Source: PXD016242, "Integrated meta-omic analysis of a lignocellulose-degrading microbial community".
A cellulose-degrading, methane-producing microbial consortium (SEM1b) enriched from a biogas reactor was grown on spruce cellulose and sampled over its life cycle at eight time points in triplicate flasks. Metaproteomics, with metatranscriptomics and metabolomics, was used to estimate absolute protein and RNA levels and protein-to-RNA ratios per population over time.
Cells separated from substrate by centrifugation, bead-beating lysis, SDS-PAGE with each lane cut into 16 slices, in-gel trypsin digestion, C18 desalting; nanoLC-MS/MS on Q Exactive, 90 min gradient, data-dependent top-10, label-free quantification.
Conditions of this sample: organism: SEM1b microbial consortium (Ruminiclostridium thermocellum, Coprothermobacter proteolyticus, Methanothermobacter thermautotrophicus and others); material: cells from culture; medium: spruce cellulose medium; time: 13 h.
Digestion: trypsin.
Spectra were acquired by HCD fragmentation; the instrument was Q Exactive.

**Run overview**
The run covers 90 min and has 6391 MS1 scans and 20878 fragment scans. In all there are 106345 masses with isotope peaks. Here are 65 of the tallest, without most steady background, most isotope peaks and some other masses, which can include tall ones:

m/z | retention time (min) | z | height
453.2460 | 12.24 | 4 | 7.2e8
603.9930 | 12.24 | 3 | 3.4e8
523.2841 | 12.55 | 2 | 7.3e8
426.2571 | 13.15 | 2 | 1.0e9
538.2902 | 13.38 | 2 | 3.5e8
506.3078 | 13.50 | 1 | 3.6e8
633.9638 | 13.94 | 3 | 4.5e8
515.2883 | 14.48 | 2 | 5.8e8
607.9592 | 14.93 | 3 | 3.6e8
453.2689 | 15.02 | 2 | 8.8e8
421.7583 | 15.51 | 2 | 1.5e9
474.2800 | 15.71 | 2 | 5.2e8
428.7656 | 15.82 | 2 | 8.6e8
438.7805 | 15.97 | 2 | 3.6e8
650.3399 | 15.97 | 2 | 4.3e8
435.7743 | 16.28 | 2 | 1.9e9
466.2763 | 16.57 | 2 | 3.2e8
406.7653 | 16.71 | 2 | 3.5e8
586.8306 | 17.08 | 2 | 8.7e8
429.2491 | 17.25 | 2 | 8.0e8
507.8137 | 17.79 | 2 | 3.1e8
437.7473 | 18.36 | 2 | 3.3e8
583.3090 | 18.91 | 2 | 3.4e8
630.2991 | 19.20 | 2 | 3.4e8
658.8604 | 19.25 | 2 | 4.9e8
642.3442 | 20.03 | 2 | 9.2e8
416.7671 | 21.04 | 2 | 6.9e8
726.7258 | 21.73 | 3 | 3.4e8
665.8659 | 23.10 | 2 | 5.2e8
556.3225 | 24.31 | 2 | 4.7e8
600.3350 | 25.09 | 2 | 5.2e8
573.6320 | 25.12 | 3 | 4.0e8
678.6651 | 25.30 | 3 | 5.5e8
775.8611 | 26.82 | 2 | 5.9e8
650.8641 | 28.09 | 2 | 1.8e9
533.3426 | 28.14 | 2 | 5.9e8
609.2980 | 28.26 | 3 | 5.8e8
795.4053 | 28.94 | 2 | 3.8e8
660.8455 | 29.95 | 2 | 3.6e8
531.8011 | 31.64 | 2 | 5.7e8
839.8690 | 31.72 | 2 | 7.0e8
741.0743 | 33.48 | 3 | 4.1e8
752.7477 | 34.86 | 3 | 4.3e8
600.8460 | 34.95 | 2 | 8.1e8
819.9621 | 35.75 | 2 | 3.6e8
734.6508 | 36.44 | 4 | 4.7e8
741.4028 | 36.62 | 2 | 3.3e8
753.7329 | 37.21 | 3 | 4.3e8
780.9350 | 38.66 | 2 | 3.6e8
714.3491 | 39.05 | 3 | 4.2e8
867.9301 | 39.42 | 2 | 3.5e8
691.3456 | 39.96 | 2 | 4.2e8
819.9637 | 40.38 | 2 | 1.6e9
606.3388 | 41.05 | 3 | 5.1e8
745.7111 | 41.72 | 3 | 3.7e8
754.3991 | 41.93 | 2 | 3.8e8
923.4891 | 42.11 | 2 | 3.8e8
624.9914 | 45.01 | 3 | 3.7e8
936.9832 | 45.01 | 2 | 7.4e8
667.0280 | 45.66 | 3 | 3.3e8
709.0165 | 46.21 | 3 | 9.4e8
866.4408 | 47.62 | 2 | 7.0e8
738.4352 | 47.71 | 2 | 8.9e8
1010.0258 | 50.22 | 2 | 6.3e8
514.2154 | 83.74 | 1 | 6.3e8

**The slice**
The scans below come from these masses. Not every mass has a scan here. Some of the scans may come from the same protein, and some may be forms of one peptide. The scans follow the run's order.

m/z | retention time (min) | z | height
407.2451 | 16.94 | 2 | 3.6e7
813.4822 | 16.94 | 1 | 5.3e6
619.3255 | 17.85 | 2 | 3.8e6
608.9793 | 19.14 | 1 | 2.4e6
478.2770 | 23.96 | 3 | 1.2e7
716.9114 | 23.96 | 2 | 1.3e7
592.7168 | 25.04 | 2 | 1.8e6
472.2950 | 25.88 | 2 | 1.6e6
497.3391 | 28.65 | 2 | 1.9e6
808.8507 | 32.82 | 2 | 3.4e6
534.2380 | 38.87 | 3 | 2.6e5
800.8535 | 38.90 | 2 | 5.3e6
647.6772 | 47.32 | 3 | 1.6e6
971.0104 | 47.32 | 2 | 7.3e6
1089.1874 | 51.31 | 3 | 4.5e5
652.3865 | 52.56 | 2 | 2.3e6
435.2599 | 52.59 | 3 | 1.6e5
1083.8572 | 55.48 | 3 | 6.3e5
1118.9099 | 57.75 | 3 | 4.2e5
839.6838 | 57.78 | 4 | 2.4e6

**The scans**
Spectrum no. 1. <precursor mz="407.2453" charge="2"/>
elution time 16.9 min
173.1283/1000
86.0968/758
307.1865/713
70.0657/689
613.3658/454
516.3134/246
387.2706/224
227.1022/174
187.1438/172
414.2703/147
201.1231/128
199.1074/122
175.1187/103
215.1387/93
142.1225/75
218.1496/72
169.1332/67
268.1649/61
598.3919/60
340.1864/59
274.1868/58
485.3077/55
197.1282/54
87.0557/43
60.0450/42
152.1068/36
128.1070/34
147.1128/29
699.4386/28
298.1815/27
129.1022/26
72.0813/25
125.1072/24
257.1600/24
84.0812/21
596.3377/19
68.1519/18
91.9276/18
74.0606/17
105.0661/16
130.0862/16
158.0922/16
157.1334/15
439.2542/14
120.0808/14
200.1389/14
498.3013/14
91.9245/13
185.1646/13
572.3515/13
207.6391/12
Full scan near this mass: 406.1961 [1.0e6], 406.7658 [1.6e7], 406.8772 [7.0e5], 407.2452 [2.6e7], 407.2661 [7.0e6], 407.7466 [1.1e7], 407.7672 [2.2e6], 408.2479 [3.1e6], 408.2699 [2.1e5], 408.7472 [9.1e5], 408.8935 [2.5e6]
Best match: SIPEIVR
Est. probability: 95%
Runners-up: none found
Peak assignments:
a1 60.0450
immonium P 70.0657
immonium V 72.0813
immonium L/I 86.0968
y1-NH3 158.0922
a2 173.1283
y1 175.1187
PE-CO internal 199.1074
b2 201.1231
PE internal 227.1022
y2-NH3 257.1600
y2 274.1868
y5++ 307.1865
IPE internal 340.1864
y3 387.2706
PEIV internal 439.2542
y4-H2O 498.3013
y4 516.3134
y5-NH3 596.3377
y5 613.3658

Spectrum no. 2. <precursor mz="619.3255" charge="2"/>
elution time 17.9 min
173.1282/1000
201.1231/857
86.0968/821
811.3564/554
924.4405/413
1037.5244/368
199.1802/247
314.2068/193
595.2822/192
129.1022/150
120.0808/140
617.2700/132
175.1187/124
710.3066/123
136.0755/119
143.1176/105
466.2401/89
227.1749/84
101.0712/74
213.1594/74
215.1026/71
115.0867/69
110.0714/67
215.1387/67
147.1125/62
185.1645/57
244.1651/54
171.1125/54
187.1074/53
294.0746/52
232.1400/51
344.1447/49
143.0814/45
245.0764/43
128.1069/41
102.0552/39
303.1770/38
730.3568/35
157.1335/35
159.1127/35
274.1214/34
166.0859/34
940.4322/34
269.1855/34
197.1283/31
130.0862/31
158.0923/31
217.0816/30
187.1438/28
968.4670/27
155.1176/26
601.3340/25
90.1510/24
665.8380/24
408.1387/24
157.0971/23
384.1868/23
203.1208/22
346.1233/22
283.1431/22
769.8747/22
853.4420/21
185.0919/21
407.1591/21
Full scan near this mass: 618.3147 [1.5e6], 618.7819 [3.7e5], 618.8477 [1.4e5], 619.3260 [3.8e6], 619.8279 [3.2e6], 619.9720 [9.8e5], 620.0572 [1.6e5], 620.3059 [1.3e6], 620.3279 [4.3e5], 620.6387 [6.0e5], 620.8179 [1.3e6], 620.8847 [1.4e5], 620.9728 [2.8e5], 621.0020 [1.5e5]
Best match: TVIITDEYAGR
Est. probability: 90%
Runners-up: TVLITDEYAGR [5%]
These differ only by I and L, which have the same mass.
Peak assignments (first sequence):
immonium L/I 86.0968
immonium E 102.0552
immonium Y 136.0755
y1-NH3 158.0923
a2 173.1282
y1 175.1187
VI-CO internal 185.1645
IT-CO internal 187.1438
IT-H2O internal 197.1283
II-CO internal 199.1802
b2 201.1231
VI internal 213.1594
IT internal 215.1387
TD internal 217.0816
II internal 227.1749
y2 232.1400
DE internal 245.0764
y3 303.1770
b3 314.2068
TDE internal 346.1233
DEY internal 408.1387
y4 466.2401
y5 595.2822
y6 710.3066
y7 811.3564
y8 924.4405
y9 1037.5244

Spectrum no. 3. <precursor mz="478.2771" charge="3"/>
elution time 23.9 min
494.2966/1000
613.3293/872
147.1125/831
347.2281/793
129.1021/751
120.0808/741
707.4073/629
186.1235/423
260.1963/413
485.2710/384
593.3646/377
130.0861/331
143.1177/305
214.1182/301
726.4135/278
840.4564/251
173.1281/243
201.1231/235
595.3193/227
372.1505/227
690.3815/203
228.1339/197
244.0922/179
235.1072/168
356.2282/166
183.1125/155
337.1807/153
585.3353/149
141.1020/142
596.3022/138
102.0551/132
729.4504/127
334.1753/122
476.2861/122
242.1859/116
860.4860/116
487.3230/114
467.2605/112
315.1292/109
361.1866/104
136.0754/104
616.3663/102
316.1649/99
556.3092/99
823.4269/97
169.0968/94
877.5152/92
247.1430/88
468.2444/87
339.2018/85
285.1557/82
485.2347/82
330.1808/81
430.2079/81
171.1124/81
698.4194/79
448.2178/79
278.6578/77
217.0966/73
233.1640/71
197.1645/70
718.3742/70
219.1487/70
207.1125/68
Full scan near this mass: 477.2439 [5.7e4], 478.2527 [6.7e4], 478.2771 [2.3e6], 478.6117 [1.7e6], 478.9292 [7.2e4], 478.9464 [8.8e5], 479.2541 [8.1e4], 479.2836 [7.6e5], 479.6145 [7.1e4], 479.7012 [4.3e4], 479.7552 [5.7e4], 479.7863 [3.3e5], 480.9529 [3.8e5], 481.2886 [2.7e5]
Best match: KLNEAGLNVFSLK
Est. probability: 99%
Runners-up: none found
Peak assignments:
immonium E 102.0551
immonium F 120.0808
y1-H2O 129.1021
y1-NH3 130.0861
GL-CO internal 143.1177
y1 147.1125
GL internal 171.1124
SL-CO internal 173.1281
SL-H2O internal 183.1125
NV-CO internal 186.1235
SL internal 201.1231
FS-CO internal 207.1125
NV internal 214.1182
FS-H2O internal 217.0966
VF-CO internal 219.1487
LN internal 228.1339
FS internal 235.1072
b2 242.1859
NE internal 244.0922
VF internal 247.1430
y2 260.1963
b5++ 278.6578
GLN internal 285.1557
NEA internal 315.1292
VFS-H2O internal 316.1649
VFS internal 334.1753
b3-NH3 339.2018
y3 347.2281
b3 356.2282
NVF internal 361.1866
NEAG internal 372.1505
NVFS internal 448.2178
b4-H2O 467.2605
b4-NH3 468.2444
y4-H2O 476.2861
b4 485.2710
y4 494.2966
b5 556.3092
a6 585.3353
y5 593.3646
b6-H2O 595.3193
b6-NH3 596.3022
b6 613.3293
y6-NH3 690.3815
a7 698.4194
y6 707.4073
b7 726.4135
b8-NH3 823.4269
b8 840.4564
y8-NH3 860.4860
y8 877.5152

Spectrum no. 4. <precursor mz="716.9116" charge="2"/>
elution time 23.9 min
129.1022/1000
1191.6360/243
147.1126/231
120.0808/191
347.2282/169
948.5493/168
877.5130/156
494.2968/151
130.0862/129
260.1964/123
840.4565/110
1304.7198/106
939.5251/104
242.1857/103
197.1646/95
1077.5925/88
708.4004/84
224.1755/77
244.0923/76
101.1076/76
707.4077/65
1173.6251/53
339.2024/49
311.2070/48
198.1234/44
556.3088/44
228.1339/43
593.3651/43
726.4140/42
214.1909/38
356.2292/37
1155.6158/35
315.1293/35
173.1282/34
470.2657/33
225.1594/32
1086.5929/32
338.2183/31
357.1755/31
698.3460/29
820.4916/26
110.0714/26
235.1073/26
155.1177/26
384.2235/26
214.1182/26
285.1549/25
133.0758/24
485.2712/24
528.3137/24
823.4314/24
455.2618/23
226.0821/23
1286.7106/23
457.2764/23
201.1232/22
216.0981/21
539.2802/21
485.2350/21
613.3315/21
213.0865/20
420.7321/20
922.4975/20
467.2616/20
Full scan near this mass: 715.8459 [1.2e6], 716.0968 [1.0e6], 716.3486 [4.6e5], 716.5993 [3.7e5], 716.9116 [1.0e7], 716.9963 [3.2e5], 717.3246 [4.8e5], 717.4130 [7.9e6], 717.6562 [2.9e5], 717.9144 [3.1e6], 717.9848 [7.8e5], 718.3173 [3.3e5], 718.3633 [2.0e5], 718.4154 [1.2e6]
Same neutral mass as scan 3, at another charge and at about the same time. Shared peaks include scan 3's b8, y1, y2, y3, y4, y5, y6 and y8.
Best match: KLNEAGLNVFSLK
Est. probability: 99%
Runners-up: none found
Peak assignments:
a1 101.1076
immonium F 120.0808
y1-H2O 129.1022
y1-NH3 130.0862
y1 147.1126
SL-CO internal 173.1282
SL internal 201.1232
NV internal 214.1182
a2 214.1909
NE-CO internal 216.0981
b2-H2O 224.1755
b2-NH3 225.1594
NE-H2O internal 226.0821
LN internal 228.1339
FS internal 235.1073
b2 242.1857
NE internal 244.0923
y2 260.1964
GLN internal 285.1549
NEA internal 315.1293
b3-H2O 338.2183
b3-NH3 339.2024
y3 347.2282
b3 356.2292
LNE internal 357.1755
GLNV internal 384.2235
b8++ 420.7321
a4 457.2764
b4-H2O 467.2616
b9++ 470.2657
b4 485.2712
y4 494.2968
a5 528.3137
b5-NH3 539.2802
b5 556.3088
y5 593.3651
b6 613.3315
y6 707.4077
precursor-NH3++ 708.4004
b7 726.4140
y7 820.4916
b8-NH3 823.4314
b8 840.4565
y8 877.5130
b9-NH3 922.4975
b9 939.5251
y9 948.5493
y10 1077.5925
b10 1086.5929
b11-H2O 1155.6158
b11 1173.6251
y11 1191.6360
b12 1286.7106
y12 1304.7198

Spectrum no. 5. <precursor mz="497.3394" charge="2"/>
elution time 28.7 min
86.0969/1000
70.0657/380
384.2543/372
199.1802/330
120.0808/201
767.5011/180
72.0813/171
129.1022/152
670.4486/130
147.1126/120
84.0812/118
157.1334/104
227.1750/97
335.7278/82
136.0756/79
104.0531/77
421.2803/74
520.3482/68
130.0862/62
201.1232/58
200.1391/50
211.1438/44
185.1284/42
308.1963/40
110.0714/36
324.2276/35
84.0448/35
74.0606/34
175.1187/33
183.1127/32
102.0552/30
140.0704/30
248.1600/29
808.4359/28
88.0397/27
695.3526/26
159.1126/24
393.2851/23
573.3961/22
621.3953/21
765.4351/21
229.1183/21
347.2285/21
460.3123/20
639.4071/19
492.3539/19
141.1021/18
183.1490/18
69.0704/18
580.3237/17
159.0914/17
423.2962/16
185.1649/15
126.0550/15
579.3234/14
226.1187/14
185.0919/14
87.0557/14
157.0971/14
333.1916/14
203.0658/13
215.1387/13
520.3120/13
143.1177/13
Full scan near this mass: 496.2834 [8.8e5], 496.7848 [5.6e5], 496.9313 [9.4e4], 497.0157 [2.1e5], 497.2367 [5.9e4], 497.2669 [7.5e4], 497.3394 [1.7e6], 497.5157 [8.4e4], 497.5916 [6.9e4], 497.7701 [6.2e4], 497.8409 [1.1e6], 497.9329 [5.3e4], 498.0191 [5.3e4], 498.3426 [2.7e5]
Best match: ILPPLIVTK
Est. probability: 99%
Runners-up: none found
Peak assignments:
immonium P 70.0657
immonium V 72.0813
immonium T 74.0606
immonium K-NH3 84.0812
immonium L/I 86.0969
y1-H2O 129.1022
y1-NH3 130.0862
y1 147.1126
VT-H2O internal 183.1127
LP-CO internal 183.1490
a2 199.1802
VT internal 201.1232
LP internal 211.1438
b2 227.1750
y2 248.1600
LPP internal 308.1963
b3 324.2276
y6++ 335.7278
y3 347.2285
y7++ 384.2543
a4 393.2851
b4 421.2803
PLIV internal 423.2962
y4 460.3123
PPLIV internal 520.3482
y5 573.3961
PPLIVT internal 621.3953
y6 670.4486
y7 767.5011

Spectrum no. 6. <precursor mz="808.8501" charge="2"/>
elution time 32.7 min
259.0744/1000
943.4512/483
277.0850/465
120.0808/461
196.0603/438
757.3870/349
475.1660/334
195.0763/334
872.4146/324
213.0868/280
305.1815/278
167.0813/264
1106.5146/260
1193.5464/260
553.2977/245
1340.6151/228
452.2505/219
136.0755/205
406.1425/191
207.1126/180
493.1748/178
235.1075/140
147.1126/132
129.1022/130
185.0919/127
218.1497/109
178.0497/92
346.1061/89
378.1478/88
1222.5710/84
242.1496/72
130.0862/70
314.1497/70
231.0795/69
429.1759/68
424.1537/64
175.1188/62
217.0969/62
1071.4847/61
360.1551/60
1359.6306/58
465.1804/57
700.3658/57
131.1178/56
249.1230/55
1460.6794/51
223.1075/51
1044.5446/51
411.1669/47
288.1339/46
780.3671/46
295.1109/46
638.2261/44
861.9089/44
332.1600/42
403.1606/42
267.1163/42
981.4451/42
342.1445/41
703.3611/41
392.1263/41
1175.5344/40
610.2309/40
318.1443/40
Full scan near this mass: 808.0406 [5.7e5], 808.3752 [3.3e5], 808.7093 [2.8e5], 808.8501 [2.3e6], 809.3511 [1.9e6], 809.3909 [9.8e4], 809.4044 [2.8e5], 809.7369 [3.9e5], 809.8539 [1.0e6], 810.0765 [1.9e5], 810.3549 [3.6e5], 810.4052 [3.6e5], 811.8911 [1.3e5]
Best match: EM[Oxidation]FSYADGFTFSAK
Est. probability: 99%
Runners-up: none found
Peak assignments:
immonium F 120.0808
y1-H2O 129.1022
y1-NH3 130.0862
immonium Y 136.0755
y1 147.1126
FS-CO internal 207.1126
b2-CH4SO 213.0868
FS-H2O internal 217.0969
y2 218.1497
FS internal 235.1075
FT internal 249.1230
b2-H2O 259.0744
M[Oxidation]F-CO internal 267.1163
b2 277.0850
M[Oxidation]F internal 295.1109
y3 305.1815
b3-CH4SO 360.1551
b3-H2O 406.1425
b3 424.1537
y4 452.2505
b4-H2O 493.1748
y5 553.2977
y6 700.3658
y7 757.3870
y8 872.4146
y9 943.4512
y10 1106.5146
y11-H2O 1175.5344
y11 1193.5464
y12 1340.6151

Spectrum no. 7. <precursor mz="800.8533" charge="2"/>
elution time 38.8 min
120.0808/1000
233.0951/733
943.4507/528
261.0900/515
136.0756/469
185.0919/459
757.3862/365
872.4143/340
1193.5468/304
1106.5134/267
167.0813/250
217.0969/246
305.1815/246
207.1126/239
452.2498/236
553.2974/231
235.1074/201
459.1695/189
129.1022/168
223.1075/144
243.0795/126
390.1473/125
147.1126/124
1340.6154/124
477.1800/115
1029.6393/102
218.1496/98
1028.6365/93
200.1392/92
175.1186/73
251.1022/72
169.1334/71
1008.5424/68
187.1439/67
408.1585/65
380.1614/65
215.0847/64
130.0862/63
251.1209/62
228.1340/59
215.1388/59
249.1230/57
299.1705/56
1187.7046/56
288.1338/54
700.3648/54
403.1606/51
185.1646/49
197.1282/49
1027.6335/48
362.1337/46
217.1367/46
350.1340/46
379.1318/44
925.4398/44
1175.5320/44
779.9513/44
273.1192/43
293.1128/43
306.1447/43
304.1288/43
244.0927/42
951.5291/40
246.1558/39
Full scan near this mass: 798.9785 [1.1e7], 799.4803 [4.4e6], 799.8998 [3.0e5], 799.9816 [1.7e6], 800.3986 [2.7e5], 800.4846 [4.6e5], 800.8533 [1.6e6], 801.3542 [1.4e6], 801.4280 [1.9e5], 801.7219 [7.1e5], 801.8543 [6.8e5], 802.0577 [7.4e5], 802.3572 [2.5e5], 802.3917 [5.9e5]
Against scan 6, the neutral mass is about 15.99 Da lighter. The peaks in common include that scan's y5, y6, y7, y8, y9, y10, y11 and y12. Moved by the same mass: scan 6's b2 to 261.0900, b3 to 408.1585.
Best match: EMFSYADGFTFSAK
Est. probability: 99%
Runners-up: none found
Peak assignments:
immonium F 120.0808
y1-H2O 129.1022
y1-NH3 130.0862
immonium Y 136.0756
y1 147.1126
y2-H2O 200.1392
FS-CO internal 207.1126
FS-H2O internal 217.0969
y2 218.1496
SY-CO internal 223.1075
a2 233.0951
FS internal 235.1074
b2-H2O 243.0795
ADG internal 244.0927
FT internal 249.1230
SY internal 251.1022
b2 261.0900
GFT-H2O internal 288.1338
y3 305.1815
GFT internal 306.1447
YAD internal 350.1340
a3 380.1614
b3-H2O 390.1473
b3 408.1585
y4 452.2498
b4-H2O 477.1800
y5 553.2974
y6 700.3648
y7 757.3862
y8 872.4143
y9-H2O 925.4398
y9 943.4507
y10 1106.5134
y11-H2O 1175.5320
y11 1193.5468
y12 1340.6154

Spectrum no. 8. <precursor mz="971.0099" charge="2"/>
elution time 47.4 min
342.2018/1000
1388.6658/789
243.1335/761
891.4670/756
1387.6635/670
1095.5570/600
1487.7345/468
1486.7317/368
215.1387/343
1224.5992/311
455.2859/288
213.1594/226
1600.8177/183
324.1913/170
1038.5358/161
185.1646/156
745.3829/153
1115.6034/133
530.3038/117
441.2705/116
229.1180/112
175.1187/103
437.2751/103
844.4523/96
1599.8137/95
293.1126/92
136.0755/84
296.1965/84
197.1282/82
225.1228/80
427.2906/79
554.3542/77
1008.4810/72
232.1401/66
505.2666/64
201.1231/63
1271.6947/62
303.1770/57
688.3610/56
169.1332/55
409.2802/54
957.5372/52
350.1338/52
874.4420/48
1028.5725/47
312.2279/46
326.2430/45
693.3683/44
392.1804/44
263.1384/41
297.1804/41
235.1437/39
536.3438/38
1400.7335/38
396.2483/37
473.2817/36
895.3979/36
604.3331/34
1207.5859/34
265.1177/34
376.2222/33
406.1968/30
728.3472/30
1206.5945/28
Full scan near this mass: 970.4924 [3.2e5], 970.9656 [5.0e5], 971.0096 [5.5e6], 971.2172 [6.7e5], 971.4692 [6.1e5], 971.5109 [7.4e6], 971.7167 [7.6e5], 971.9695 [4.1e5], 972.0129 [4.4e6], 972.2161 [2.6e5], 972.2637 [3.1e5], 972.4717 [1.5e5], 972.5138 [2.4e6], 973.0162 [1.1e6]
Best match: ELVIVYEGFPTYGGLAGR
Est. probability: 99%
Runners-up: none found
Peak assignments:
immonium Y 136.0755
y1 175.1187
LV-CO internal 185.1646
LV internal 213.1594
a2 215.1387
b2-H2O 225.1228
y2 232.1401
VY-CO internal 235.1437
b2 243.1335
VY internal 263.1384
TY internal 265.1177
YE internal 293.1126
y3 303.1770
VIV internal 312.2279
b3-H2O 324.1913
LVI internal 326.2430
b3 342.2018
YEG internal 350.1338
IVY internal 376.2222
VYE internal 392.1804
a4 427.2906
b4-H2O 437.2751
b4 455.2859
y5 473.2817
IVYE internal 505.2666
y6 530.3038
b5-H2O 536.3438
b5 554.3542
y7 693.3683
y9-NH3 874.4420
y9 891.4670
y10 1038.5358
y11 1095.5570
y12-H2O 1206.5945
y12 1224.5992
y13 1387.6635
y13 13C 1388.6658
y14 1486.7317
y14 13C 1487.7345
y15 1599.8137

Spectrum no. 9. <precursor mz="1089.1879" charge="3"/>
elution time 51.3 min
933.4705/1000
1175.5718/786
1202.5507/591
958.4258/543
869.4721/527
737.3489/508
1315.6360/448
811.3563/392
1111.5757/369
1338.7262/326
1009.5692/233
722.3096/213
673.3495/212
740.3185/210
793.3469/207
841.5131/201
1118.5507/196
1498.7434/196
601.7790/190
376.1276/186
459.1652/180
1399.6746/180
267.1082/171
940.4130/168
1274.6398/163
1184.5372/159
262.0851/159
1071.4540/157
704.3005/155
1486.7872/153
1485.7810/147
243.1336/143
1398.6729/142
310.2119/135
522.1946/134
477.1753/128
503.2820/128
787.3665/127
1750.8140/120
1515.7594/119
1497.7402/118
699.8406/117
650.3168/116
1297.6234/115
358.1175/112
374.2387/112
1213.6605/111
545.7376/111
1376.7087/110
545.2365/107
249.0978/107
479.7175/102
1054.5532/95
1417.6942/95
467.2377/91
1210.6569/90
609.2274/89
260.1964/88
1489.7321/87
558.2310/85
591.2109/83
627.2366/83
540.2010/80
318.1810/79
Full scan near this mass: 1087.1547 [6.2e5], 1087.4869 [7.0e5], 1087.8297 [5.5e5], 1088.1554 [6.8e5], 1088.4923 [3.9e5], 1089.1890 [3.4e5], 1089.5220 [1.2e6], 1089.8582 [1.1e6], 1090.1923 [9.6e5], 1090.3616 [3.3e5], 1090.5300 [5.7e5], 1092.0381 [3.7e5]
Best match: EHGTDSIAFMLITVTC[Carbamidomethyl]NTVGGQPVSM[Oxidation]ENIK
Est. probability: 99%
Runners-up: none found
Peak assignments:
b2-H2O 249.0978
y2 260.1964
TC[Carbamidomethyl] internal 262.0851
b2 267.1082
TC[Carbamidomethyl]N-H2O internal 358.1175
y3 374.2387
TC[Carbamidomethyl]N internal 376.1276
y8++ 467.2377
TC[Carbamidomethyl]NT internal 477.1753
b9++ 479.7175
y4 503.2820
b5-H2O 522.1946
b5 540.2010
b10++ 545.2365
b10++ 13C 545.7376
b11++ 601.7790
b6-H2O 609.2274
b6 627.2366
y5 650.3168
y6-CH4SO 673.3495
b13-H2O++ 699.8406
b7-H2O 722.3096
y6 737.3489
b7 740.3185
b8-H2O 793.3469
b8 811.3563
y8-CH4SO 869.4721
y8 933.4705
b9-H2O 940.4130
b9 958.4258
y10-CH4SO 1054.5532
b10-H2O 1071.4540
y11-CH4SO 1111.5757
y10 1118.5507
y11 1175.5718
b11-H2O 1184.5372
b11 1202.5507
y12 1274.6398
b12-H2O 1297.6234
b12 1315.6360
b13-H2O 1398.6729
b13-H2O 13C 1399.6746
y14 1489.7321
b14-H2O 1497.7402
b14-H2O 13C 1498.7434
b14 1515.7594
y16 1750.8140

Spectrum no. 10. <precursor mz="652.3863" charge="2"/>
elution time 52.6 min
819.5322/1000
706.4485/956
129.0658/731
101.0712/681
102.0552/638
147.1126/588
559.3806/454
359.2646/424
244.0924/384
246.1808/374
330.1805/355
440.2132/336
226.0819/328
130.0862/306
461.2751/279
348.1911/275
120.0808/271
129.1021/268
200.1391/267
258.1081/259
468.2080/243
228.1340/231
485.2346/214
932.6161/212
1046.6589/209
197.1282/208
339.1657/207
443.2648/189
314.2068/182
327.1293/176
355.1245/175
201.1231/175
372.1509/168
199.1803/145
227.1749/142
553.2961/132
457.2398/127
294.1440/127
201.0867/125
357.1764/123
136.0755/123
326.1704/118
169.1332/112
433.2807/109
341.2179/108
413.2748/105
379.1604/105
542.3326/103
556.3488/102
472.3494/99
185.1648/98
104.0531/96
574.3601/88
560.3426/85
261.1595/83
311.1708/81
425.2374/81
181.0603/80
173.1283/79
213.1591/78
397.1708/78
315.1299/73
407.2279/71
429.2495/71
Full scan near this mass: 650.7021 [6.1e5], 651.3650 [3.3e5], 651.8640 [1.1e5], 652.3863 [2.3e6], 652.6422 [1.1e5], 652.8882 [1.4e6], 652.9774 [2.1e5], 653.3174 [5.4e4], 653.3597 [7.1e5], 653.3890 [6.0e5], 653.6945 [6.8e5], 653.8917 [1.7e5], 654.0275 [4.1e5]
Best match: GAENLLFSILVK
Est. probability: 99%
Runners-up: none found
Peak assignments:
a2 101.0712
immonium E 102.0552
immonium F 120.0808
b2 129.0658
y1-H2O 129.1021
y1-NH3 130.0862
y1 147.1126
SI-CO internal 173.1283
LV-CO internal 185.1648
LL-CO internal 199.1803
NL-CO internal 200.1391
AE internal 201.0867
SI internal 201.1231
LV internal 213.1591
EN-H2O internal 226.0819
LL internal 227.1749
NL internal 228.1340
EN internal 244.0924
y2 246.1808
b3 258.1081
LF internal 261.1595
SIL internal 314.2068
AEN internal 315.1299
LFS-H2O internal 330.1805
ENL-H2O internal 339.1657
NLL internal 341.2179
LFS internal 348.1911
b4-NH3 355.1245
ENL internal 357.1764
y3 359.2646
b4 372.1509
SILV internal 413.2748
a5 457.2398
LLFS internal 461.2751
b5-NH3 468.2080
y4 472.3494
b5 485.2346
y5 559.3806
y6 706.4485
y7 819.5322
y8 932.6161
y9 1046.6589

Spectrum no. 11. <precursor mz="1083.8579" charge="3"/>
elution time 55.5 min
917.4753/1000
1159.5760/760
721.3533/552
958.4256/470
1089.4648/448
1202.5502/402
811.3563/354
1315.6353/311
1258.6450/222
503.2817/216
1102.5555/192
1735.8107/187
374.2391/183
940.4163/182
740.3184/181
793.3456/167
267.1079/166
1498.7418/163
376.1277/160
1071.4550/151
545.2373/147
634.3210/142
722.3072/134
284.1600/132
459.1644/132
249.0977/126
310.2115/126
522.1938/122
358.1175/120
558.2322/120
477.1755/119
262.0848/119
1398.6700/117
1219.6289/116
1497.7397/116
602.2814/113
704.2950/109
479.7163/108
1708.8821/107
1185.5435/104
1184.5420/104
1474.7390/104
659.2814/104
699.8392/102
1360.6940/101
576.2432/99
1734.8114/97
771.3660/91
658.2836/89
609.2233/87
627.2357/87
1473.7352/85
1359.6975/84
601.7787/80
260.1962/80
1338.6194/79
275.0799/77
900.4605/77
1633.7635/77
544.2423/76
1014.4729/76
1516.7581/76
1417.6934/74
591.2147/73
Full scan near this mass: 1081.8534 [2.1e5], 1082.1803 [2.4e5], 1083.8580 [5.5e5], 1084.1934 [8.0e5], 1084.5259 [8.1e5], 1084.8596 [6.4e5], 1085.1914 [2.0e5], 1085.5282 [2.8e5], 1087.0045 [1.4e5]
Compared with scan 9, this peptide measures about 15.99 Da lighter. Shared peaks include that scan's b9++, b10++, b11, b11++, b12, y2, y3 and y4. Shifted by that mass: that scan's y5 to 634.3210, y6 to 721.3533, y8 to 917.4753, y10 to 1102.5555, y11 to 1159.5760.
Best match: EHGTDSIAFMLITVTC[Carbamidomethyl]NTVGGQPVSMENIK
Est. probability: 99%
Runners-up: none found
Peak assignments:
b2-H2O 249.0977
y2 260.1962
TC[Carbamidomethyl] internal 262.0848
b2 267.1079
C[Carbamidomethyl]N internal 275.0799
PVS internal 284.1600
TC[Carbamidomethyl]N-H2O internal 358.1175
y3 374.2391
TC[Carbamidomethyl]N internal 376.1277
TC[Carbamidomethyl]NT internal 477.1755
b9++ 479.7163
y4 503.2817
b5-H2O 522.1938
PVSME internal 544.2423
b10++ 545.2373
b11++ 601.7787
b11++ 13C 602.2814
b6-H2O 609.2233
b6 627.2357
y5 634.3210
PVSMEN internal 658.2836
b13-H2O++ 699.8392
y6 721.3533
b7-H2O 722.3072
b7 740.3184
b8-H2O 793.3456
b8 811.3563
y8 917.4753
b9-H2O 940.4163
b9 958.4256
b10-H2O 1071.4550
b10 1089.4648
y10 1102.5555
y11 1159.5760
b11-H2O 1184.5420
b11-H2O 13C 1185.5435
b11 1202.5502
y12 1258.6450
b12 1315.6353
y13 1359.6975
y13 13C 1360.6940
b13-H2O 1398.6700
y14 1473.7352
y14 13C 1474.7390
b14-H2O 1497.7397
b14-H2O 13C 1498.7418
y15 1633.7635
y16 1734.8114
y16 13C 1735.8107

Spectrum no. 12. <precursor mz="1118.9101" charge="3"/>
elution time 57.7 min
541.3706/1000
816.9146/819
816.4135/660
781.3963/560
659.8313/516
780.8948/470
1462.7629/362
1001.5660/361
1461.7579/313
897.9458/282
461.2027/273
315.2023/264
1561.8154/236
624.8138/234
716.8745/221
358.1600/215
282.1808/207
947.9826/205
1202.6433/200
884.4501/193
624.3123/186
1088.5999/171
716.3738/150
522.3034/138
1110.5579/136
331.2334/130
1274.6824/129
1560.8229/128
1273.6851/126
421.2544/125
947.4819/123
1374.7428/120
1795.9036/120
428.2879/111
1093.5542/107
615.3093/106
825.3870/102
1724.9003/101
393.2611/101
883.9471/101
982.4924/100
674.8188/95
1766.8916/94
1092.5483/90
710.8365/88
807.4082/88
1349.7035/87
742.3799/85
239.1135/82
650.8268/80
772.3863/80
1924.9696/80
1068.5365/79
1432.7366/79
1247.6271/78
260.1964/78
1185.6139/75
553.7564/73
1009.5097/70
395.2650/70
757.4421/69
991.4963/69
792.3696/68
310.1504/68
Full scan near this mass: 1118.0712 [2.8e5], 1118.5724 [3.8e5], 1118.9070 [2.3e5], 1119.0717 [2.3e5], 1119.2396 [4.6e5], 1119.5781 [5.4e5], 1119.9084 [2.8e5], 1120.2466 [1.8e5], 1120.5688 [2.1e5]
Best match: LVAHTGMDALTHAIEAYVSTANSPFTDPLAIK
Est. probability: 99%
Runners-up: none found
Peak assignments:
HT internal 239.1135
y2 260.1964
PLA internal 282.1808
AHT internal 310.1504
y3 331.2334
a4 393.2611
PLAI internal 395.2650
b4 421.2544
PFTD internal 461.2027
b5 522.3034
y5 541.3706
b12-H2O++ 615.3093
b12++ 624.3123
b12++ 13C 624.8138
b13-H2O++ 650.8268
b13++ 659.8313
b14++ 716.3738
b14++ 13C 716.8745
y7 757.4421
b15++ 780.8948
b15++ 13C 781.3963
b16-H2O++ 807.4082
b16++ 816.4135
b16++ 13C 816.9146
b8 825.3870
b17++ 897.9458
b18++ 947.4819
b18++ 13C 947.9826
b10-H2O 991.4963
y9 1001.5660
b10 1009.5097
y10 1088.5999
b11-H2O 1092.5483
b11-H2O 13C 1093.5542
b11 1110.5579
y11-NH3 1185.6139
y11 1202.6433
b12 1247.6271
y12 1273.6851
y12 13C 1274.6824
y14 1461.7579
y14 13C 1462.7629
y15 1560.8229
y15 13C 1561.8154

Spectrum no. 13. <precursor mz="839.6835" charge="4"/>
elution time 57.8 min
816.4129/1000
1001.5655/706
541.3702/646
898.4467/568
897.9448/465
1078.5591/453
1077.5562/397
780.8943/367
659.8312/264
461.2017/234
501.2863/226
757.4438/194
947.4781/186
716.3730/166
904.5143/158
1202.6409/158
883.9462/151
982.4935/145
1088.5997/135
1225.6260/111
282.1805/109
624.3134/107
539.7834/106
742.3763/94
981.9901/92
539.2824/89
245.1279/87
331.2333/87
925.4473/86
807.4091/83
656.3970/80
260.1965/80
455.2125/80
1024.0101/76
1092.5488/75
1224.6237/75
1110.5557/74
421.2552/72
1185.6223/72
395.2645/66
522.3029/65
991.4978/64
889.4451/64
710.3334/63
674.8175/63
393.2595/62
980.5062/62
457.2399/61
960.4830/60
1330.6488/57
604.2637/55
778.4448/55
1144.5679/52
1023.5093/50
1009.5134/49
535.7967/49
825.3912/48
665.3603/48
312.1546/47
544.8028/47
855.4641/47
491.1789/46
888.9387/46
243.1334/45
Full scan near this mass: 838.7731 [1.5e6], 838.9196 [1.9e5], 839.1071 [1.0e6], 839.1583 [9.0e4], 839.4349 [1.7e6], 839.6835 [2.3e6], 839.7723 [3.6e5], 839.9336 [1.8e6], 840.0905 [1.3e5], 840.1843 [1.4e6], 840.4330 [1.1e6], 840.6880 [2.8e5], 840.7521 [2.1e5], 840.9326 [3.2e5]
Best match: LVAHTGMDALTHAIEAYVSTANSPFTDPLAIK picked at isotope +1
Est. probability: 99%
Runners-up: none found
Peak assignments:
IE internal 243.1334
PF internal 245.1279
y2 260.1965
PLA internal 282.1805
y3 331.2333
a4 393.2595
PLAI internal 395.2645
b4 421.2552
PFTD internal 461.2017
y9++ 501.2863
b5 522.3029
y10-H2O++ 535.7967
y5 541.3702
y10++ 544.8028
b12++ 624.3134
y6 656.3970
b13++ 659.8312
b14++ 716.3730
y7 757.4438
b15++ 780.8943
b16-H2O++ 807.4091
b16++ 816.4129
b8 825.3912
b17-H2O++ 888.9387
y17-NH3++ 889.4451
b17++ 897.9448
b17++ 13C 898.4467
y8 904.5143
b18++ 947.4781
b19-H2O++ 981.9901
b19-H2O++ 13C 982.4935
b10-H2O 991.4978
y9 1001.5655
b10 1009.5134
y10 1088.5997
b11-H2O 1092.5488
b11 1110.5557
y11-NH3 1185.6223
y11 1202.6409

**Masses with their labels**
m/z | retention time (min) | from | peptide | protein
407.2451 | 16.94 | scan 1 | SIPEIVR | Tyrosine phenol-lyase (Beta-tyrosinase) (B5Y6C5)
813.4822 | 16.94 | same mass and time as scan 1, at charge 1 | SIPEIVR | Tyrosine phenol-lyase (Beta-tyrosinase) (B5Y6C5)
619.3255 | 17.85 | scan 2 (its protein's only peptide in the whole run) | TVIITDEYAGR | Glycine reductase (A0A1H3A080) (rests on one peptide)
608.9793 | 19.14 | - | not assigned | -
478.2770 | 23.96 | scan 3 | KLNEAGLNVFSLK | Tyrosine phenol-lyase (Beta-tyrosinase) (B5Y6C5)
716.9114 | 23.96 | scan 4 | KLNEAGLNVFSLK | Tyrosine phenol-lyase (Beta-tyrosinase) (B5Y6C5)
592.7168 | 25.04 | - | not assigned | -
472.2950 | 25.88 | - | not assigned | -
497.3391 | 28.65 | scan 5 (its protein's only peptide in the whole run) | ILPPLIVTK | argD (rests on one peptide)
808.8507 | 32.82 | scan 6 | EM[Oxidation]FSYADGFTFSAK | Tyrosine phenol-lyase (Beta-tyrosinase) (B5Y6C5)
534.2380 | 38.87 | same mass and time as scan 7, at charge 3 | EMFSYADGFTFSAK | Tyrosine phenol-lyase (Beta-tyrosinase) (B5Y6C5)
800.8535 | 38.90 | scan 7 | EMFSYADGFTFSAK | Tyrosine phenol-lyase (Beta-tyrosinase) (B5Y6C5)
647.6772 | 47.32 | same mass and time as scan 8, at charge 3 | ELVIVYEGFPTYGGLAGR | Tyrosine phenol-lyase (Beta-tyrosinase) (B5Y6C5)
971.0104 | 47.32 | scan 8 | ELVIVYEGFPTYGGLAGR | Tyrosine phenol-lyase (Beta-tyrosinase) (B5Y6C5)
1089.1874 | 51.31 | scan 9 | EHGTDSIAFMLITVTC[Carbamidomethyl]NTVGGQPVSM[Oxidation]ENIK | Tyrosine phenol-lyase (Beta-tyrosinase) (B5Y6C5)
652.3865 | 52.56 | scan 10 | GAENLLFSILVK | Tyrosine phenol-lyase (Beta-tyrosinase) (B5Y6C5)
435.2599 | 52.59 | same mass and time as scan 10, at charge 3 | GAENLLFSILVK | Tyrosine phenol-lyase (Beta-tyrosinase) (B5Y6C5)
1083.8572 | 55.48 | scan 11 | EHGTDSIAFMLITVTC[Carbamidomethyl]NTVGGQPVSMENIK | Tyrosine phenol-lyase (Beta-tyrosinase) (B5Y6C5)
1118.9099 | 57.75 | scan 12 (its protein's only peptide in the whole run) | LVAHTGMDALTHAIEAYVSTANSPFTDPLAIK | Alcohol dehydrogenase, class IV (A0A1H3C944) (rests on one peptide)
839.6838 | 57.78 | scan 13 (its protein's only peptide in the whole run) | LVAHTGMDALTHAIEAYVSTANSPFTDPLAIK picked at isotope +1 | Alcohol dehydrogenase, class IV (A0A1H3C944) (rests on one peptide)

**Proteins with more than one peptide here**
- Scans 1, 3, 4, 6, 7, 8, 9, 10 and 11: 6 peptides of Tyrosine phenol-lyase (Beta-tyrosinase) (COPRO5265_1547, B5Y6C5, Coprothermobacter proteolyticus). These scans cover residues 26-38, 100-111, 168-197, 235-255 and 280-297 of its 448 residues.